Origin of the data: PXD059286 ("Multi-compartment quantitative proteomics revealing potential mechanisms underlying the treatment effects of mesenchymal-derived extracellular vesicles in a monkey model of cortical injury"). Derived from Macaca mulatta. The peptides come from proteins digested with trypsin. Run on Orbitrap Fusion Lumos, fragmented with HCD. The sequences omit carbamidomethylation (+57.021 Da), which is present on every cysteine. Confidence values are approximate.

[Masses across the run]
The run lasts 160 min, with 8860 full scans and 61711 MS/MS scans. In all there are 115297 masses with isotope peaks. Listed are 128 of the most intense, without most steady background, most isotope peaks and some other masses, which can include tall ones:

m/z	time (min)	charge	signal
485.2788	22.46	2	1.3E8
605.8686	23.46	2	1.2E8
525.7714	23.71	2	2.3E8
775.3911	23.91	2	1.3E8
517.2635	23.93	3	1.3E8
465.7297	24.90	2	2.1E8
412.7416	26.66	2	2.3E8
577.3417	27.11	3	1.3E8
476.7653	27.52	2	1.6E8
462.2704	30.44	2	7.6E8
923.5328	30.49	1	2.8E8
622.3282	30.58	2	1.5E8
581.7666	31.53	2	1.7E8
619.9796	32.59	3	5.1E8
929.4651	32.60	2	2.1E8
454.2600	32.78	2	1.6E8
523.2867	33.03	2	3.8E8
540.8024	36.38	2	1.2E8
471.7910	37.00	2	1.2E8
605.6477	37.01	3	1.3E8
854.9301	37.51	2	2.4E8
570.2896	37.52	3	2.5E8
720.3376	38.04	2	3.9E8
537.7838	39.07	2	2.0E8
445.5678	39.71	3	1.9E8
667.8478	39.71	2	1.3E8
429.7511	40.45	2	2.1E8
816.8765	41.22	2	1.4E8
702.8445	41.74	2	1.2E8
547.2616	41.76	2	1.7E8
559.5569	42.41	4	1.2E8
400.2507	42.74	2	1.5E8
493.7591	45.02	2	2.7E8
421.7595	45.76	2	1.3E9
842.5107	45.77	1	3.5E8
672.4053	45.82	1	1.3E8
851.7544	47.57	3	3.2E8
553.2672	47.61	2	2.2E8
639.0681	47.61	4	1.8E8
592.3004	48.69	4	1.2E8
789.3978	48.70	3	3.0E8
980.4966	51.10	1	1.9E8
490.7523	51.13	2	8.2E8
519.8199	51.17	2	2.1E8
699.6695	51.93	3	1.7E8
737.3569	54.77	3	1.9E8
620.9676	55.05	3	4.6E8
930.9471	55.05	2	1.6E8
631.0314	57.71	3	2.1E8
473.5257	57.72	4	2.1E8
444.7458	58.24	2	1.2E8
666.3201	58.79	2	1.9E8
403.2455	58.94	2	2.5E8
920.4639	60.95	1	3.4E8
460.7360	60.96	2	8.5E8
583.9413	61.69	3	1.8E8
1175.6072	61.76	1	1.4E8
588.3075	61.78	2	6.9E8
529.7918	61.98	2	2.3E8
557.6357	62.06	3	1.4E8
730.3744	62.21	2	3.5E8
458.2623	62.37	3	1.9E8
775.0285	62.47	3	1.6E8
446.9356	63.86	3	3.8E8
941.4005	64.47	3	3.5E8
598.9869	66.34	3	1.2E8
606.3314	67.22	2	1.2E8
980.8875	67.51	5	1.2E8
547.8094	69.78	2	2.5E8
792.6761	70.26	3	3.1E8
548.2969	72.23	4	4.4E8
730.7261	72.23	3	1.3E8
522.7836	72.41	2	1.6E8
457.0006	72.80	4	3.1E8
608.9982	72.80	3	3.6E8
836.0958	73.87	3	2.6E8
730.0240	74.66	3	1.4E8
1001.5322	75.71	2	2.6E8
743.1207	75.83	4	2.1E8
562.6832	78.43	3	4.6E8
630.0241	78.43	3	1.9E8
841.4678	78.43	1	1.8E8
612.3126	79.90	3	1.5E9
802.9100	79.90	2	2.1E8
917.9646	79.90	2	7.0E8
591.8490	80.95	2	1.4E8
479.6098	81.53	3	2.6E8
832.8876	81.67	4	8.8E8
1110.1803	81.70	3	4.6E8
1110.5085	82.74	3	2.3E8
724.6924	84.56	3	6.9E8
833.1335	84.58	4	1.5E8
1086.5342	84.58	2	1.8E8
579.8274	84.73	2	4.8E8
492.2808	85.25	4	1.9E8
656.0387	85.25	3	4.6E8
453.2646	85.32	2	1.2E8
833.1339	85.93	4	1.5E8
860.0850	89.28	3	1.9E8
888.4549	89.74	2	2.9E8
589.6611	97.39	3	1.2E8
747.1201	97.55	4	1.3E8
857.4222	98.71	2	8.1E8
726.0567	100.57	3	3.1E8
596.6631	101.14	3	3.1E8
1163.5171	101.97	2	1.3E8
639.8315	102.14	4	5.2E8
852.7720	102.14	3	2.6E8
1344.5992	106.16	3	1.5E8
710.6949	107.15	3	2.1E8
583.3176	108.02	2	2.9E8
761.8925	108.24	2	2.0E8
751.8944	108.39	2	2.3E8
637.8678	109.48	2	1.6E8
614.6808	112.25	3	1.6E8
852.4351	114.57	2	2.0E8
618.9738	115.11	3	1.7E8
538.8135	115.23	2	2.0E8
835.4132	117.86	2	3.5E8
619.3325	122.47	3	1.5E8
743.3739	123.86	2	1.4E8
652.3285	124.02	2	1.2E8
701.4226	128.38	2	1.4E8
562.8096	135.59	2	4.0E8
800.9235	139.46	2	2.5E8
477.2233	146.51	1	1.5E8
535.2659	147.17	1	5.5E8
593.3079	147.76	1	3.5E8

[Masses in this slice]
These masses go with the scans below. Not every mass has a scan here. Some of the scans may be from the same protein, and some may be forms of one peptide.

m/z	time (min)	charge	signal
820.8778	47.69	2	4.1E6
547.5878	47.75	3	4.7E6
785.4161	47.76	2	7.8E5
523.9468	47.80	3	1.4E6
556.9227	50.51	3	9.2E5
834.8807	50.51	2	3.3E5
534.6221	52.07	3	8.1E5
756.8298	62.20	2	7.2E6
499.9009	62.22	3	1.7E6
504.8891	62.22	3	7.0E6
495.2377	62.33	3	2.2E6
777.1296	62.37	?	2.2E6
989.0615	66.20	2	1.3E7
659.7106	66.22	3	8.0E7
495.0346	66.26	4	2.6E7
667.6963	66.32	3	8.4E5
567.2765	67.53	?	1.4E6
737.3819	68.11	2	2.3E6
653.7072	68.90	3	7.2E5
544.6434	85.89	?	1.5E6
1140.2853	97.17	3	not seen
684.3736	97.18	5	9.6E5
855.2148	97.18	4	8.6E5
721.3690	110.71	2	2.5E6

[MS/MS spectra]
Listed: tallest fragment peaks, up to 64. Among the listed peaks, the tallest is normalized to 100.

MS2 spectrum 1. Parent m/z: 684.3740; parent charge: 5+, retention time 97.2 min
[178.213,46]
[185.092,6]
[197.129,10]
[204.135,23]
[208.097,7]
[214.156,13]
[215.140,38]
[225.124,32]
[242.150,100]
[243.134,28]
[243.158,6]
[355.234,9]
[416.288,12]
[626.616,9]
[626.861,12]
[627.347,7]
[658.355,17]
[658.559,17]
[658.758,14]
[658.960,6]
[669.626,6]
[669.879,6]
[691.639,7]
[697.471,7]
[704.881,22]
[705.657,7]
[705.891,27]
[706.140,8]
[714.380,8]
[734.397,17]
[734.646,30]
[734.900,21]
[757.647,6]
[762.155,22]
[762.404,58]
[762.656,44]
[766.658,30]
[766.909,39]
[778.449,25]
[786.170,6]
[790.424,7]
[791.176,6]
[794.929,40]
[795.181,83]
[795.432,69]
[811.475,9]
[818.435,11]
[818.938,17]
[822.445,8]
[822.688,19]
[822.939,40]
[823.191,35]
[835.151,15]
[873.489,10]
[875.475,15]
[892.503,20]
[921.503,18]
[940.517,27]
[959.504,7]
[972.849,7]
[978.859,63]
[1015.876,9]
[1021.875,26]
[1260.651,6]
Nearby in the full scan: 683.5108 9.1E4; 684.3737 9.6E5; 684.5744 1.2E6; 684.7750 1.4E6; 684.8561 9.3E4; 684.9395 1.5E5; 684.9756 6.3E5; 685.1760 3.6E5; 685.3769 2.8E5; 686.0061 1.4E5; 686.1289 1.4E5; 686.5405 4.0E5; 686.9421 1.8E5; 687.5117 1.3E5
Peaks accounted for: 204.135 is y2 | 214.156 is a2 | 225.124 is b2-17 | 242.150 is b2 | 355.234 is b3 | 416.288 is y4 | 704.881 is y13^2+ | 778.449 is y21^3+ | 811.475 is y22^3+ | 818.938 is y15^2+ | 835.151 is y23^3+ | 873.489 is y24^3+ | 875.475 is y16^2+ | 892.503 is y25^3+ | 921.503 is y26^3+ | 940.517 is y27^3+ | 978.859 is y28^3+ | 1021.875 is y29^3+
Proposed peptides: {"IQIEDGSGDAVLSRKVLLDGVQNPRPEDLVGK": "99%"}

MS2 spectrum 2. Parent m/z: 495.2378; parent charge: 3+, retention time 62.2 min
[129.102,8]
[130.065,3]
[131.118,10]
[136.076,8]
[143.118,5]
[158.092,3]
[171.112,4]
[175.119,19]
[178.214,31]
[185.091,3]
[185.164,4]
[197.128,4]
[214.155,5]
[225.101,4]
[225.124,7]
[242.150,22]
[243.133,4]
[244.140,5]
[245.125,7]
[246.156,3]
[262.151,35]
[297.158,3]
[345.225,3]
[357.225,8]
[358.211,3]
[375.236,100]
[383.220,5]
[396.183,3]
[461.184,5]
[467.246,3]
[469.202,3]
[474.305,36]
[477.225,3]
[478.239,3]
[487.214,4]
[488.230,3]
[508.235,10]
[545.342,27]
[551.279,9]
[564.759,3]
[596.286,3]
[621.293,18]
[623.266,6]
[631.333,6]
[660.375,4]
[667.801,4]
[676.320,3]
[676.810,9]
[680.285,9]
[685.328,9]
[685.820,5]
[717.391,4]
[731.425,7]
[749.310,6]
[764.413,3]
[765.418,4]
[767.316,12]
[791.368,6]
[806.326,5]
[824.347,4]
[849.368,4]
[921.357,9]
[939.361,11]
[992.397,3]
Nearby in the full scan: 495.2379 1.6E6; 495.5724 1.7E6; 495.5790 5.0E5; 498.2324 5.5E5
Peaks accounted for: 143.118 is internal-AV-28 | 158.092 is y1-17 | 171.112 is internal-AV | 175.119 is y1 | 214.155 is a2 | 225.124 is b2-17 | 242.150 is b2 | 244.140 is y2-18 | 245.125 is y2-17 | 262.151 is y2 | 357.225 is y3-18 | 358.211 is y3-17 | 375.236 is y3 | 474.305 is y4 | 508.235 is b4 | 545.342 is y5 | 623.266 is b5 | 660.375 is y6 | 676.810 is y13-18^2+ | 680.285 is b6 | 717.391 is y7 | 749.310 is b7-18 | 767.316 is b7 | 806.326 is b8-18 | 921.357 is b9-18 | 939.361 is b9 | 992.397 is b10-18
Proposed peptides: {"IQIEDGSGDAVLSR and an aluminium ion in place of three protons (+23.958 Da), position not fixed by the fragments": "90%"}

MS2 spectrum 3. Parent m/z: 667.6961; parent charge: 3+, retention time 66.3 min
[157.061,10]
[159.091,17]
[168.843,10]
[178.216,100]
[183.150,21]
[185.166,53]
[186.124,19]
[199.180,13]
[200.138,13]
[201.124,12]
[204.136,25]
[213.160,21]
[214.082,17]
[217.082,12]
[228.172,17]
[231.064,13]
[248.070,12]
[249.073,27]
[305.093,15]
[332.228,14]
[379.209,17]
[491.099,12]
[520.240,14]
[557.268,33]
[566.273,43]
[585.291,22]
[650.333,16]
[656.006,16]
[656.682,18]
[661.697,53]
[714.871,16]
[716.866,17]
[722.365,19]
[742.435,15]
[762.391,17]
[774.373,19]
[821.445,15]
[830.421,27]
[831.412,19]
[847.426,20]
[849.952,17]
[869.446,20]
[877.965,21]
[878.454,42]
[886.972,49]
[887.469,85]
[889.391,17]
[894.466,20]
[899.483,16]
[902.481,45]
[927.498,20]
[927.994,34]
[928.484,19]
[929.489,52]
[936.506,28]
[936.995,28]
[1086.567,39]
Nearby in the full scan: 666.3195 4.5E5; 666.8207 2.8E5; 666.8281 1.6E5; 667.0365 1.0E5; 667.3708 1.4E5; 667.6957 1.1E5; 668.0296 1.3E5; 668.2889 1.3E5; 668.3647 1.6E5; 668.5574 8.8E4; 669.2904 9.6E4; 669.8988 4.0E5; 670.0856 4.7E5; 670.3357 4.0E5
Peaks accounted for: 186.124 is y2-18 | 200.138 is y4-17^2+ | 204.136 is y2 | 228.172 is b2 | 379.209 is y7^2+ | 661.697 is parent-18^3+ | 774.373 is y14^2+ | 849.952 is b15^2+ | 878.454 is y16-18^2+ | 887.469 is y16^2+ | 899.483 is b16^2+ | 927.994 is b17^2+ | 928.484 is y17-17^2+ | 936.995 is y17^2+
Proposed peptides: {"KVLLDGVQNPRPEDLVGK, carrying an aluminium ion in place of three protons (+23.958 Da) at an undetermined site": "40%"}

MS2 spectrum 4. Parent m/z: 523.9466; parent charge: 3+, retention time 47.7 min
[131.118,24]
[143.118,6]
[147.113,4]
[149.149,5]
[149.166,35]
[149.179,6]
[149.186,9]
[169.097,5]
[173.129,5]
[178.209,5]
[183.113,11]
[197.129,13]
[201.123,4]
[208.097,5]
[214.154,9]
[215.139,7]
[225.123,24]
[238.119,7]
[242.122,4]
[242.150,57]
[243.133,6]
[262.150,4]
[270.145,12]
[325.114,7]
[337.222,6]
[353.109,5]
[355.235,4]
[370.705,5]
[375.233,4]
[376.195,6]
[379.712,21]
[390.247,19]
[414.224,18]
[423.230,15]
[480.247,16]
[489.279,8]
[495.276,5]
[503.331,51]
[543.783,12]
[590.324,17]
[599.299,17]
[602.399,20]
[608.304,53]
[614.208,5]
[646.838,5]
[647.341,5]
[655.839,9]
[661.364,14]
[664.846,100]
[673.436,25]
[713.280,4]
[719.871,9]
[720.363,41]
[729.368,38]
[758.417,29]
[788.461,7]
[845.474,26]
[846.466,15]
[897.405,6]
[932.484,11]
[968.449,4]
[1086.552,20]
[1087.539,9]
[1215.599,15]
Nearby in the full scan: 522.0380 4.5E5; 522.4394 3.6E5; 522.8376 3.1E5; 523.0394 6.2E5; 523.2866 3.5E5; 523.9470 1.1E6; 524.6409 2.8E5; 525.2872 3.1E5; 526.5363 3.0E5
Peaks accounted for: 147.113 is y1 | 173.129 is internal-LS-28 | 183.113 is internal-LS-18 | 201.123 is internal-LS | 214.154 is a2 | 215.139 is internal-IE-28 | 225.123 is b2-17 | 242.150 is b2 | 243.133 is internal-IE | 337.222 is y6^2+ | 355.235 is b3 | 390.247 is y3 | 495.276 is y10^2+ | 503.331 is y4 | 543.783 is y11^2+ | 599.299 is y12-18^2+ | 602.399 is y5 | 608.304 is y12^2+ | 655.839 is y13-18^2+ | 664.846 is y13^2+ | 673.436 is y6 | 719.871 is y14-18^2+ | 720.363 is y14-17^2+ | 788.461 is y7 | 897.405 is b9 | 1086.552 is y11 | 1215.599 is y12
Proposed peptides: {"IQIED(-h2o)GSGDAVLSRK": "80%", "IQIEDGS(-h2o)GDAVLSRK": "10%"}
The fragments leave the site open.

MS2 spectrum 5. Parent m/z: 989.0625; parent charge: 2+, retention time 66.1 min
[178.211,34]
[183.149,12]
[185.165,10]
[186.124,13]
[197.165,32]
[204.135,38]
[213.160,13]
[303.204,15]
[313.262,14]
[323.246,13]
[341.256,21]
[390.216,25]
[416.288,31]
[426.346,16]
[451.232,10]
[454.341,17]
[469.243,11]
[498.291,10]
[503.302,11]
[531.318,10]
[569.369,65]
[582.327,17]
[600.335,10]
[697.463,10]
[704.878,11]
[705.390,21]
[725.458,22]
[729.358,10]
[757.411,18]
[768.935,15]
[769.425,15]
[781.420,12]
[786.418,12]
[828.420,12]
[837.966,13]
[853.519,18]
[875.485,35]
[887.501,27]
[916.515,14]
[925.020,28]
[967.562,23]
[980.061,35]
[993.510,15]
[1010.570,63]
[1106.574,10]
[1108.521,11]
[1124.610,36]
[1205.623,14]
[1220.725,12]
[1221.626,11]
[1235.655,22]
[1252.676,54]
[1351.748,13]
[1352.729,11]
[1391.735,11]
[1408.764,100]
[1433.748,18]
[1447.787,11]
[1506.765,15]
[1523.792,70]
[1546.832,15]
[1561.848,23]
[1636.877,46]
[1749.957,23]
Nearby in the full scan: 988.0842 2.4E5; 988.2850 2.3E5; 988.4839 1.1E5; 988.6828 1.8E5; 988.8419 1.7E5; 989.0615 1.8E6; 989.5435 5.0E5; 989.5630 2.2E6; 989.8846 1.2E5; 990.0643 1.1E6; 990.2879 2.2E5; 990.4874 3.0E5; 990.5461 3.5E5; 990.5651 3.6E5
Relative to scan 1, the neutral mass is about 1440.72 Da lighter. Shared peaks include that scan's y2, y4, y13^2+ and y16^2+.
Peaks accounted for: 185.165 is internal-VL-28 | 186.124 is y2-18 | 204.135 is y2 | 213.160 is internal-VL | 303.204 is y3 | 313.262 is a3 | 323.246 is b3-18 | 341.256 is b3 | 416.288 is y4 | 426.346 is a4 | 454.341 is b4 | 531.318 is y5 | 569.369 is b5 | 697.463 is a7 | 704.878 is y13^2+ | 725.458 is b7 | 757.411 is y7 | 781.420 is b14^2+ | 837.966 is b15^2+ | 853.519 is b8 | 875.485 is y16^2+ | 887.501 is b16^2+ | 916.515 is y17-17^2+ | 925.020 is y17^2+ | 967.562 is b9 | 980.061 is parent-18^2+ | 1010.570 is y9 | 1124.610 is y10 | 1220.725 is b11 | 1235.655 is y11-17 | 1252.676 is y11 | 1351.748 is y12 | 1391.735 is y13-17 | 1408.764 is y13 | 1506.765 is y14-17 | 1523.792 is y14 | 1561.848 is b14 | 1636.877 is y15 | 1749.957 is y16
Proposed peptides: {"KVLLDGVQNPRPEDLVGK": "99%"}

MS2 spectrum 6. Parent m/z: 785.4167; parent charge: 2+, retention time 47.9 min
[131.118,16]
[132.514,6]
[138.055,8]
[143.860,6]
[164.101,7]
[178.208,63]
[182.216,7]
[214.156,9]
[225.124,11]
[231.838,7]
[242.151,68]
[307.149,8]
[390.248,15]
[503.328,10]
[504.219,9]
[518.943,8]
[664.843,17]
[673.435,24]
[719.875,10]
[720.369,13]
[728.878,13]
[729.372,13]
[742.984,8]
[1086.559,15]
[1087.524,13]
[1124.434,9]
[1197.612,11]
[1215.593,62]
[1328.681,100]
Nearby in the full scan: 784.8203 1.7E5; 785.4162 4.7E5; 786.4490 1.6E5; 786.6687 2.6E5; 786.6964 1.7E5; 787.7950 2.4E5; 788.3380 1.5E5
Peaks accounted for: 214.156 is a2 | 225.124 is b2-17 | 242.151 is b2 | 390.248 is y3 | 503.328 is y4 | 664.843 is y13^2+ | 673.435 is y6 | 719.875 is y14-18^2+ | 720.369 is y14-17^2+ | 728.878 is y14^2+ | 1086.559 is y11 | 1215.593 is y12 | 1328.681 is y13
Proposed peptides: {"IQIED(-h2o)GSGDAVLSRK": "30%", "IQIEDGSGD(-h2o)AVLSRK": "30%", "IQIEDGS(-h2o)GDAVLSRK": "25%"}
The fragments leave the site open.

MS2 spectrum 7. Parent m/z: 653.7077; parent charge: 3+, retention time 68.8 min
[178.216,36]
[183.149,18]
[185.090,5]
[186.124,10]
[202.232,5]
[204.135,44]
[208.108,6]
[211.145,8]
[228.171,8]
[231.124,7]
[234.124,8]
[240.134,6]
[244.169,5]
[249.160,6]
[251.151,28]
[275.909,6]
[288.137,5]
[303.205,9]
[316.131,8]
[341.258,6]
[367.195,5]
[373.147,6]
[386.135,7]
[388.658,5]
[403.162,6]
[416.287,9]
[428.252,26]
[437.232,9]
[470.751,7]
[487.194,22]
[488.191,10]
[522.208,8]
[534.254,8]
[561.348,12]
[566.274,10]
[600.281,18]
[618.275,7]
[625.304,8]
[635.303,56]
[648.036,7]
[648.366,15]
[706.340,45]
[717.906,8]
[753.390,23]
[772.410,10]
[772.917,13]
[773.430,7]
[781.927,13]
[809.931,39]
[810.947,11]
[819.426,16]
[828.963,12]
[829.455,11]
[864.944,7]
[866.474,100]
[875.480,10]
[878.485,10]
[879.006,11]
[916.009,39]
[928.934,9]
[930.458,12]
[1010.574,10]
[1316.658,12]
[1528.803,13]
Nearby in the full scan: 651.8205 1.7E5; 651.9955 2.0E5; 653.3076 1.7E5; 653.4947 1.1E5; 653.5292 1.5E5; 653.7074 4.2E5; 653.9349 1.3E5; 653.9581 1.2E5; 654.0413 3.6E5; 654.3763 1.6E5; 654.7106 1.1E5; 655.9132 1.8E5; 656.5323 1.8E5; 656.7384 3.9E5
Peaks accounted for: 186.124 is y2-18 | 204.135 is y2 | 211.145 is b2-17 | 228.171 is b2 | 303.205 is y3 | 341.258 is b3 | 367.195 is internal-LD(-h2o)GV | 416.287 is y4 | 648.036 is parent-17^3+ | 648.366 is parent-17^3+ M+1 | 753.390 is y14^2+ | 772.410 is b14^2+ | 772.917 is b14^2+ M+1 | 809.931 is y15^2+ | 828.963 is b15^2+ | 866.474 is y16^2+ | 878.485 is b16^2+ | 916.009 is y17^2+ | 1010.574 is y9
Proposed peptides: {"KVLLD(-h2o)GVQNPRPEDLVGK": "30%", "KVLLDGVQNPRPED(-h2o)LVGK": "5%"}
The fragments leave the site open.

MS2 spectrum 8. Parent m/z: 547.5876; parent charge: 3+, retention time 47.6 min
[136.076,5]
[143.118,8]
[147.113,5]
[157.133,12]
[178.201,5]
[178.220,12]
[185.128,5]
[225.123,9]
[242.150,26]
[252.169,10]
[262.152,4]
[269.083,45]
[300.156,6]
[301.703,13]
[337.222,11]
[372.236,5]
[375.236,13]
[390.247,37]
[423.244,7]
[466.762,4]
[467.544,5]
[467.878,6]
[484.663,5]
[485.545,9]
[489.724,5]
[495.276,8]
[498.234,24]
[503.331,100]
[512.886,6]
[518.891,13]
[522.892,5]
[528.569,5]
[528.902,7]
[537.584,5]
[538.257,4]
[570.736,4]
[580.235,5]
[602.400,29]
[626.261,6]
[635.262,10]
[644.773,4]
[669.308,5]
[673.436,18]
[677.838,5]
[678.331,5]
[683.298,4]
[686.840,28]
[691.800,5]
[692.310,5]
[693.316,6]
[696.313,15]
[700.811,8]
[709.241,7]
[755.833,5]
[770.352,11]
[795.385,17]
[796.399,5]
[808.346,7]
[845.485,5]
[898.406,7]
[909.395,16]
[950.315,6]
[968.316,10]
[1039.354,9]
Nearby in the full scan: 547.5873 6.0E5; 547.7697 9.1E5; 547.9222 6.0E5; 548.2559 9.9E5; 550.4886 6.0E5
Peaks accounted for: 147.113 is y1 | 225.123 is b2-17 | 242.150 is b2 | 252.169 is y4^2+ | 301.703 is y5^2+ | 337.222 is y6^2+ | 372.236 is y3-18 | 390.247 is y3 | 423.244 is y8^2+ | 466.762 is y9^2+ | 495.276 is y10^2+ | 503.331 is y4 | 602.400 is y5 | 673.436 is y6 | 709.241 is b6 | 845.485 is y8 | 950.315 is b9-18 | 968.316 is b9 | 1039.354 is b10
Proposed peptides: {"IQIEDGSGDAVLSRK and an iron(III) ion in place of three protons (+52.911 Da), position not fixed by the fragments": "90%"}

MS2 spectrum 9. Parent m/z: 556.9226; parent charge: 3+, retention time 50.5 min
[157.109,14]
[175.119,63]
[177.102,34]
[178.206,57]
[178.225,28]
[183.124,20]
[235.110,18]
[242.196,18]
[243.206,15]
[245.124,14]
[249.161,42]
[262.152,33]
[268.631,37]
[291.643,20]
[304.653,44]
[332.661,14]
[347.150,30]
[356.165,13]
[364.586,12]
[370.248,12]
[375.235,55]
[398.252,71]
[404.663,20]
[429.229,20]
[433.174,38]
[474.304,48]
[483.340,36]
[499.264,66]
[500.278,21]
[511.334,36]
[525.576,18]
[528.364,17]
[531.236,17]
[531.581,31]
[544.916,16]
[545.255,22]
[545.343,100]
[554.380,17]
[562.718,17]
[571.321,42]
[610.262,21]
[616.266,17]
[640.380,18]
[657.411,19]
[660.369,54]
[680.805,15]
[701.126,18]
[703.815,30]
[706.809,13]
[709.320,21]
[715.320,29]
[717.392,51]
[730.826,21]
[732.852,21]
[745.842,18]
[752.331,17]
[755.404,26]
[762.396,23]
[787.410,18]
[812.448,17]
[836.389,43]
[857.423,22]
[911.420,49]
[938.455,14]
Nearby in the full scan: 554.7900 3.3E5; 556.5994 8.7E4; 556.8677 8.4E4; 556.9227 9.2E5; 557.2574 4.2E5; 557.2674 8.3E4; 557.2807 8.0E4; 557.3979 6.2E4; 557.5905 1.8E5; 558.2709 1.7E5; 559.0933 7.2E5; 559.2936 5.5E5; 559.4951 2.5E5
Relative to scan 2, the neutral mass is about 185.05 Da heavier. Recurring here: that scan's y1, y2, y3, y4, y5, y6 and y7.
Peaks accounted for: 157.109 is y1-18 | 175.119 is y1 | 242.196 is a2 | 245.124 is y2-17 | 262.152 is y2 | 347.150 is b5^2+ | 375.235 is y3 | 398.252 is b3 | 404.663 is b6^2+ | 433.174 is b7^2+ | 474.304 is y4 | 483.340 is a4 | 511.334 is b4 | 545.343 is y5 | 562.718 is b10^2+ | 660.369 is y6 | 717.392 is y7
Proposed peptides: {"RIQIEDGSGDAVLSR + an iron(III) ion in place of three protons (+52.911 Da) (site open)": "90%"}

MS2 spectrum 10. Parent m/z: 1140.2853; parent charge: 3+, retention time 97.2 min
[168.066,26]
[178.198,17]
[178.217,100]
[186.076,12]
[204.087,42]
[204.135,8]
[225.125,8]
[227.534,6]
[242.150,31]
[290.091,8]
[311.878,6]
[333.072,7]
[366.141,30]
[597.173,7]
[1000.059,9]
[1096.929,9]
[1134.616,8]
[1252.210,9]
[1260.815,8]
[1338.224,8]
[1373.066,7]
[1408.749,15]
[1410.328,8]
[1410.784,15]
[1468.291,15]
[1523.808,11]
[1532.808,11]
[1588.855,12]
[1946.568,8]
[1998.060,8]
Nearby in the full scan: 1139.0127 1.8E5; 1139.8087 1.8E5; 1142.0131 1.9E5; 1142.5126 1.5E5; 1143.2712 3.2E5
Peaks accounted for: 204.135 is y2 | 225.125 is b2-17 | 242.150 is b2 | 1252.210 is y23^2+ | 1338.224 is y25^2+ | 1408.749 is y13 | 1523.808 is y14 | 1588.855 is y30^2+
Proposed peptides: {"IQIEDGSGDAVLSRKVLLDGVQNPRPEDLVGK at M+1": "60%"}

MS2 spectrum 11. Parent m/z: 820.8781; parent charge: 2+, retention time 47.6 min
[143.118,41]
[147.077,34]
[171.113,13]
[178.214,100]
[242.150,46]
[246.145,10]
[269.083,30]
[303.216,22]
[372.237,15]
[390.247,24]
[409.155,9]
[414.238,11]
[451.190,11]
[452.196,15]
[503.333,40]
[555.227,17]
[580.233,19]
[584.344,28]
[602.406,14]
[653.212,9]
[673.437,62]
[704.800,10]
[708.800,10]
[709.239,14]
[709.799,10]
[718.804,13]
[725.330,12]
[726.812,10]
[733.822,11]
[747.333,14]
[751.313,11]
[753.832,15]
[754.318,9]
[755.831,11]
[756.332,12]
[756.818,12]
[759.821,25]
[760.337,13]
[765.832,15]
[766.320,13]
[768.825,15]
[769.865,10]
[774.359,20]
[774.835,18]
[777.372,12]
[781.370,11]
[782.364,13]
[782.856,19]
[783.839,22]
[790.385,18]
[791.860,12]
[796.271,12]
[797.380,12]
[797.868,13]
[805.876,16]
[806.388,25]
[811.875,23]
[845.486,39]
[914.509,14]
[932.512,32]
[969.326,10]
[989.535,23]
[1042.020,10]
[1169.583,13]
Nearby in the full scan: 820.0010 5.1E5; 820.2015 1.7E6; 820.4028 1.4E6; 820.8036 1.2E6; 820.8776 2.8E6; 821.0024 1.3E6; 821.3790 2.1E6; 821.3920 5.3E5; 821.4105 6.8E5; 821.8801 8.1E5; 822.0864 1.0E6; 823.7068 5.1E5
The same neutral mass as scan 8, in a different charge state and at about the same time. Recurring here: that scan's b2, b6, y3, y4, y5, y6 and y8.
Peaks accounted for: 242.150 is b2 | 303.216 is y2 | 372.237 is y3-18 | 390.247 is y3 | 414.238 is y8-18^2+ | 503.333 is y4 | 602.406 is y5 | 673.437 is y6 | 709.239 is b6 | 796.271 is b7 | 811.875 is parent-18^2+ | 845.486 is y8 | 914.509 is y9-18 | 932.512 is y9 | 989.535 is y10
Proposed peptides: {"IQIEDGSGDAVLSRK plus an iron(III) ion in place of three protons (+52.911 Da), site not determined": "90%"}

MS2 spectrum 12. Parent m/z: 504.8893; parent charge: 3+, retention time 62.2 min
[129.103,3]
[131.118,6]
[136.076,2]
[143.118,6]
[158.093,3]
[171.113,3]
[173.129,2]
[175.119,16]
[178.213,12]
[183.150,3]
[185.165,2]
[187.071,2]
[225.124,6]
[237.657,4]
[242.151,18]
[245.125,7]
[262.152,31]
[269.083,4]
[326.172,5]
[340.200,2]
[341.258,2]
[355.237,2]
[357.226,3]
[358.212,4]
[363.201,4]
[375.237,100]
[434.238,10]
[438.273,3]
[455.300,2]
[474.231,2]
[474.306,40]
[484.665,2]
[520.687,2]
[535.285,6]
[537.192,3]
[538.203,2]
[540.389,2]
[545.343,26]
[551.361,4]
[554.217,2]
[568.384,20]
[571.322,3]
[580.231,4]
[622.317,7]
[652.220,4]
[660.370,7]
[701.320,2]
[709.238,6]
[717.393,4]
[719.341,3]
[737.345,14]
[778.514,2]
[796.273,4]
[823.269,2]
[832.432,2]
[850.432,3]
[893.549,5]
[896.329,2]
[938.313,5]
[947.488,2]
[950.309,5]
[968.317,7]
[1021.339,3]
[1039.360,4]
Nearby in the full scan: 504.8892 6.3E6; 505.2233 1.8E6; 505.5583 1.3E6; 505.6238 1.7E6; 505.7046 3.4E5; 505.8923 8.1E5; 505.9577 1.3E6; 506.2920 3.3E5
Against scan 8, the neutral mass is about 128.09 Da lighter. Recurring here: that scan's b2, b6, b9 and b10. Shifted by that mass, divided by the ion's charge: that scan's y3 to 262.152 (y2 here), y4 to 375.237 (y3 here), y5 to 474.306 (y4 here), y5^2+ to 237.657 (y4^2+ here), y6 to 545.343 (y5 here).
Peaks accounted for: 143.118 is internal-AV-28 | 158.093 is y1-17 | 171.113 is internal-AV | 175.119 is y1 | 187.071 is internal-DA | 225.124 is b2-17 | 237.657 is y4^2+ | 242.151 is b2 | 245.125 is y2-17 | 262.152 is y2 | 355.237 is b3 | 357.226 is y3-18 | 358.212 is y3-17 | 375.237 is y3 | 474.306 is y4 | 537.192 is b4 | 545.343 is y5 | 652.220 is b5 | 660.370 is y6 | 709.238 is b6 | 717.393 is y7 | 796.273 is b7 | 950.309 is b9-18 | 968.317 is b9 | 1021.339 is b10-18 | 1039.360 is b10
Proposed peptides: {"IQIEDGSGDAVLSR and an iron(III) ion in place of three protons (+52.911 Da), position not fixed by the fragments": "90%"}

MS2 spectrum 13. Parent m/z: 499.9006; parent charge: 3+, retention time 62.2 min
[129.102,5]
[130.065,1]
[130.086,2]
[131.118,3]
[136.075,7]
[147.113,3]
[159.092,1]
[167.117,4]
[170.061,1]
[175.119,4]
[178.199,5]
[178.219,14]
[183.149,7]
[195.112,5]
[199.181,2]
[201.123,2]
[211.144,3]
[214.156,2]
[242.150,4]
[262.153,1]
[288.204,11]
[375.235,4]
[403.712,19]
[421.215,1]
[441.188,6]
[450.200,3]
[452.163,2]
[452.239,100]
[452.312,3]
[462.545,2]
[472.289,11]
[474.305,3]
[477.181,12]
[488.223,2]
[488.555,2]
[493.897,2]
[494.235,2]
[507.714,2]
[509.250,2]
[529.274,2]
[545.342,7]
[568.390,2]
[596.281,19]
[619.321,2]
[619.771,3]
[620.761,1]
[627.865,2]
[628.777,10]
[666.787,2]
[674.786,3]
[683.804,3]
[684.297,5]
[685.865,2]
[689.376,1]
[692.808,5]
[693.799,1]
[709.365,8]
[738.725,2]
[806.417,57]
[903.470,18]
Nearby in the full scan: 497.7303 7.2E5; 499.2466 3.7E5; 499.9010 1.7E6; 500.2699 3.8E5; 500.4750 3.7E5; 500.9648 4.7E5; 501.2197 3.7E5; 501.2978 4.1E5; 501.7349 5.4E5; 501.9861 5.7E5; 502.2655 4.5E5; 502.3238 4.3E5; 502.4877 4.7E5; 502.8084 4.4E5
Against scan 2, this peptide measures about 13.99 Da heavier. The peaks in common include that scan's b2, y1, y2, y3, y4 and y5.
Peaks accounted for: 175.119 is y1 | 214.156 is a2 | 242.150 is b2 | 262.153 is y2 | 375.235 is y3 | 450.200 is y9^2+ | 474.305 is y4 | 493.897 is parent-18^3+ | 494.235 is parent-18^3+ M+1 | 507.714 is y10^2+ | 545.342 is y5 | 619.771 is y12-18^2+ | 628.777 is y12^2+ | 683.804 is y13-18^2+ | 684.297 is y13-17^2+ | 692.808 is y13^2+
Proposed peptides: {"IQIEDGSGDAVLSR + a calcium ion in place of two protons (+37.947 Da) (site open)": "90%"}

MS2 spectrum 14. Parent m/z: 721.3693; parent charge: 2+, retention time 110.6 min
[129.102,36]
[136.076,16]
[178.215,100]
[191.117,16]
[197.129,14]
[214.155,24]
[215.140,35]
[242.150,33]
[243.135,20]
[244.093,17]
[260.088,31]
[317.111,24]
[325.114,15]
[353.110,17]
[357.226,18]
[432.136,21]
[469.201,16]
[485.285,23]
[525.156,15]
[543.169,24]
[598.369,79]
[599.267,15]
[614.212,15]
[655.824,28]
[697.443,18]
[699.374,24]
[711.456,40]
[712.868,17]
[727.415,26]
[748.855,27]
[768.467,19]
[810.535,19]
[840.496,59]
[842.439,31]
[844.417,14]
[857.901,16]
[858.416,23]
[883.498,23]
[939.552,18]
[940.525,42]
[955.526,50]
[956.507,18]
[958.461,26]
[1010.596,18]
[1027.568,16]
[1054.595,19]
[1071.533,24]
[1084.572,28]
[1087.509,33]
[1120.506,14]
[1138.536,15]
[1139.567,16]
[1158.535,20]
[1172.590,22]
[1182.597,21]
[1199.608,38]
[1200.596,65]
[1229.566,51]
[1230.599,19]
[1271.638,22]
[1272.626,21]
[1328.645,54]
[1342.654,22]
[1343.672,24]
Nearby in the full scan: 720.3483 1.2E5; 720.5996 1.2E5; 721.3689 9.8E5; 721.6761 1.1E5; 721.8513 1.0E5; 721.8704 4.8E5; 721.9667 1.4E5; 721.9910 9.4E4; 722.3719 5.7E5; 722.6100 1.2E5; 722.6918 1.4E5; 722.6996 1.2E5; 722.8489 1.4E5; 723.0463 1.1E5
Peaks accounted for: 214.155 is a2 | 242.150 is b2 | 357.226 is y3 | 655.824 is y13-18^2+ | 699.374 is y7 | 712.868 is parent-17^2+ | 958.461 is y10 | 1087.509 is y11 | 1182.597 is y12-18 | 1200.596 is y12 | 1328.645 is y13
Proposed peptides: {"IQIEDGSGDAVLS(-h2o)R": "35%"}

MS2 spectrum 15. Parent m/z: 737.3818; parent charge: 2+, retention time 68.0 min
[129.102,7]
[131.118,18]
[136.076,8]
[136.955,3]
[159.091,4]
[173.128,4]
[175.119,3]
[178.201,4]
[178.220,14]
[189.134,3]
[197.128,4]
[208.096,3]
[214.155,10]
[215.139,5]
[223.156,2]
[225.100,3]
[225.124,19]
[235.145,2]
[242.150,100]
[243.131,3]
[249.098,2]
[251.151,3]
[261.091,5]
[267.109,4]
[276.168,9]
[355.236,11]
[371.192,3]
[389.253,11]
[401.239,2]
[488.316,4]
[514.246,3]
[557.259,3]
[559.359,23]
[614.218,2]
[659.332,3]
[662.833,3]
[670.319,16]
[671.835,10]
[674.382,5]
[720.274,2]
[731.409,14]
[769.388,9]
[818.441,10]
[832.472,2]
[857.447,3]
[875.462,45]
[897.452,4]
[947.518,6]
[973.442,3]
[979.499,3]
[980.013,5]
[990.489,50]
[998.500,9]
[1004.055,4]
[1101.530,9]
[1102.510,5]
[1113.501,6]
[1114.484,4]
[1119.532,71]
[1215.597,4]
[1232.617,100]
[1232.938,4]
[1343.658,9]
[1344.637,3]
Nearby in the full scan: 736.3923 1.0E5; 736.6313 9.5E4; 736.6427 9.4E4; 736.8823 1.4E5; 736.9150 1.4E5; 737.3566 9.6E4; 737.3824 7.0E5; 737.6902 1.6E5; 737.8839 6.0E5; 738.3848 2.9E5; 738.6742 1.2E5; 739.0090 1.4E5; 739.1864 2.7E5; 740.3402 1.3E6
Peaks accounted for: 189.134 is y1 | 214.155 is a2 | 225.124 is b2-17 | 242.150 is b2 | 276.168 is y2 | 355.236 is b3 | 371.192 is internal-QIE | 389.253 is y3 | 488.316 is y4 | 559.359 is y5 | 671.835 is y13-18^2+ | 674.382 is y6 | 731.409 is y7 | 818.441 is y8 | 857.447 is y9-18 | 875.462 is y9 | 990.489 is y10 | 1101.530 is y11-18 | 1102.510 is y11-17 | 1119.532 is y11 | 1215.597 is y12-17 | 1232.617 is y12 | 1343.658 is y13-17
Proposed peptides: {"IQIEDGSGDAVLSR(me)": "85%"}

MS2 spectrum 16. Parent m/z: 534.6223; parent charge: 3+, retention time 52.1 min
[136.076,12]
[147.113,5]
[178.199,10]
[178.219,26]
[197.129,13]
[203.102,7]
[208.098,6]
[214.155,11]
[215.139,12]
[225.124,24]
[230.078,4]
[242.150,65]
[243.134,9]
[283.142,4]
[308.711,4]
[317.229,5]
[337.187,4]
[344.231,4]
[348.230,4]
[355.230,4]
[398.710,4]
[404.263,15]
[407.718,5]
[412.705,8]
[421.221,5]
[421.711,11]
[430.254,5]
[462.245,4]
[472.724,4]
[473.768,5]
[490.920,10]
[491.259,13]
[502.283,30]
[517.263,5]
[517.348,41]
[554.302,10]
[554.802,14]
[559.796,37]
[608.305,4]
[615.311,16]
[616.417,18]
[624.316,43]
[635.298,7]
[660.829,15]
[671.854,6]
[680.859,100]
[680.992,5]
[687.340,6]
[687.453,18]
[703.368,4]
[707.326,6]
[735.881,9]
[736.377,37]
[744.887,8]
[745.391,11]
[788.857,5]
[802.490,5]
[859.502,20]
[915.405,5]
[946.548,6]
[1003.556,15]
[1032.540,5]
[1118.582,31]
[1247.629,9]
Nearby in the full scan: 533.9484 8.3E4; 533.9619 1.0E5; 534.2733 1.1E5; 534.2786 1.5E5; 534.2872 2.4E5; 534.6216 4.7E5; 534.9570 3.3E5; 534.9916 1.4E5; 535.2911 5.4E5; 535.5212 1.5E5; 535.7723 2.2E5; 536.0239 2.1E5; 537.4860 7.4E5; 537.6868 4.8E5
Compared with scan 15, the neutral mass is about 128.10 Da heavier. The peaks in common include scan 15's b2 and b3. Moved by the same mass: that scan's y1 to 317.229 (y2 here), y2 to 404.263 (y3 here), y3 to 517.348 (y4 here), y4 to 616.417 (y5 here), y5 to 687.453 (y6 here).
Peaks accounted for: 147.113 is y1 | 214.155 is a2 | 215.139 is internal-IE-28 | 225.124 is b2-17 | 242.150 is b2 | 243.134 is internal-IE | 308.711 is y5^2+ | 317.229 is y2 | 344.231 is y6^2+ | 355.230 is b3 | 404.263 is y3 | 430.254 is y8^2+ | 473.768 is y9^2+ | 502.283 is y10^2+ | 517.348 is y4 | 559.796 is y11^2+ | 615.311 is y12-18^2+ | 616.417 is y5 | 624.316 is y12^2+ | 671.854 is y13-18^2+ | 680.859 is y13^2+ | 687.453 is y6 | 735.881 is y14-18^2+ | 736.377 is y14-17^2+ | 744.887 is y14^2+ | 745.391 is y14^2+ M+1 | 859.502 is y8 | 915.405 is b9 | 1003.556 is y10 | 1118.582 is y11 | 1247.629 is y12
Proposed peptides: {"IQIEDGSGDAVLSR(me)K": "90%"}

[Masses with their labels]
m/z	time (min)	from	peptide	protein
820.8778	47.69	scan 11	IQIEDGSGDAVLSRK with an iron(III) ion in place of three protons (+52.911 Da); the site is not settled	Complement C3 (H9EXI6)
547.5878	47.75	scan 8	IQIEDGSGDAVLSRK and an iron(III) ion in place of three protons (+52.911 Da), position not fixed by the fragments	Complement C3 (H9EXI6)
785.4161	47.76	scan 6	IQIED(-h2o)GSGDAVLSRK (site uncertain)	Complement C3 (H9EXI6)
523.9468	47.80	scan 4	IQIED(-h2o)GSGDAVLSRK (site uncertain)	Complement C3 (H9EXI6)
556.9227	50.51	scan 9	RIQIEDGSGDAVLSR with an iron(III) ion in place of three protons (+52.911 Da) (unlocalised)	Complement C3 (H9EXI6)
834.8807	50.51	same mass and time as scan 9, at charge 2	RIQIEDGSGDAVLSR and an iron(III) ion in place of three protons (+52.911 Da), position not fixed by the fragments	Complement C3 (H9EXI6)
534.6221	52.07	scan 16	IQIEDGSGDAVLSR(me)K	Complement C3 (H9EXI6)
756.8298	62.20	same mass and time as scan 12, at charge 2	IQIEDGSGDAVLSR, carrying an iron(III) ion in place of three protons (+52.911 Da) at an undetermined site	Complement C3 (H9EXI6)
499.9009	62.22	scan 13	IQIEDGSGDAVLSR and a calcium ion in place of two protons (+37.947 Da), position not fixed by the fragments	Complement C3 (H9EXI6)
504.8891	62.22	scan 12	IQIEDGSGDAVLSR and an iron(III) ion in place of three protons (+52.911 Da), position not fixed by the fragments	Complement C3 (H9EXI6)
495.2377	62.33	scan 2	IQIEDGSGDAVLSR, carrying an aluminium ion in place of three protons (+23.958 Da) at an undetermined site	Complement C3 (H9EXI6)
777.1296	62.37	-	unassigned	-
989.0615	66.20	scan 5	KVLLDGVQNPRPEDLVGK	Complement C3 (H9EXI6)
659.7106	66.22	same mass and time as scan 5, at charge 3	KVLLDGVQNPRPEDLVGK	Complement C3 (H9EXI6)
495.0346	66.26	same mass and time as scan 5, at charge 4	KVLLDGVQNPRPEDLVGK	Complement C3 (H9EXI6)
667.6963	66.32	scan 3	KVLLDGVQNPRPEDLVGK and an aluminium ion in place of three protons (+23.958 Da), position not fixed by the fragments (only a guess)	Complement C3 (H9EXI6), if the peptide is right
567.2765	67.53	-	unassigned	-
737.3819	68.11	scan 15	IQIEDGSGDAVLSR(me)	Complement C3 (H9EXI6)
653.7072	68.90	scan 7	KVLLD(-h2o)GVQNPRPEDLVGK (only a guess)	Complement C3 (H9EXI6), if the peptide is right
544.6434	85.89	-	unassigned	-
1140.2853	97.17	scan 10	IQIEDGSGDAVLSRKVLLDGVQNPRPEDLVGK at M+1 (uncertain)	Complement C3 (H9EXI6), if the peptide is right
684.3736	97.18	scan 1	IQIEDGSGDAVLSRKVLLDGVQNPRPEDLVGK	Complement C3 (H9EXI6)
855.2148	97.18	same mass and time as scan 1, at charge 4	IQIEDGSGDAVLSRKVLLDGVQNPRPEDLVGK	Complement C3 (H9EXI6)
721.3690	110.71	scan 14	IQIEDGSGDAVLS(-h2o)R (only a guess)	Complement C3 (H9EXI6), if the peptide is right

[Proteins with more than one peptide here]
- Scans 1, 2, 4, 5, 6, 8, 9, 11, 12, 13, 15 and 16: 5 peptides of Complement C3 (C3, H9EXI6). These scans cover residues 290-322 of its 1663 residues. Scans 3, 7, 10 and 14 may belong here too.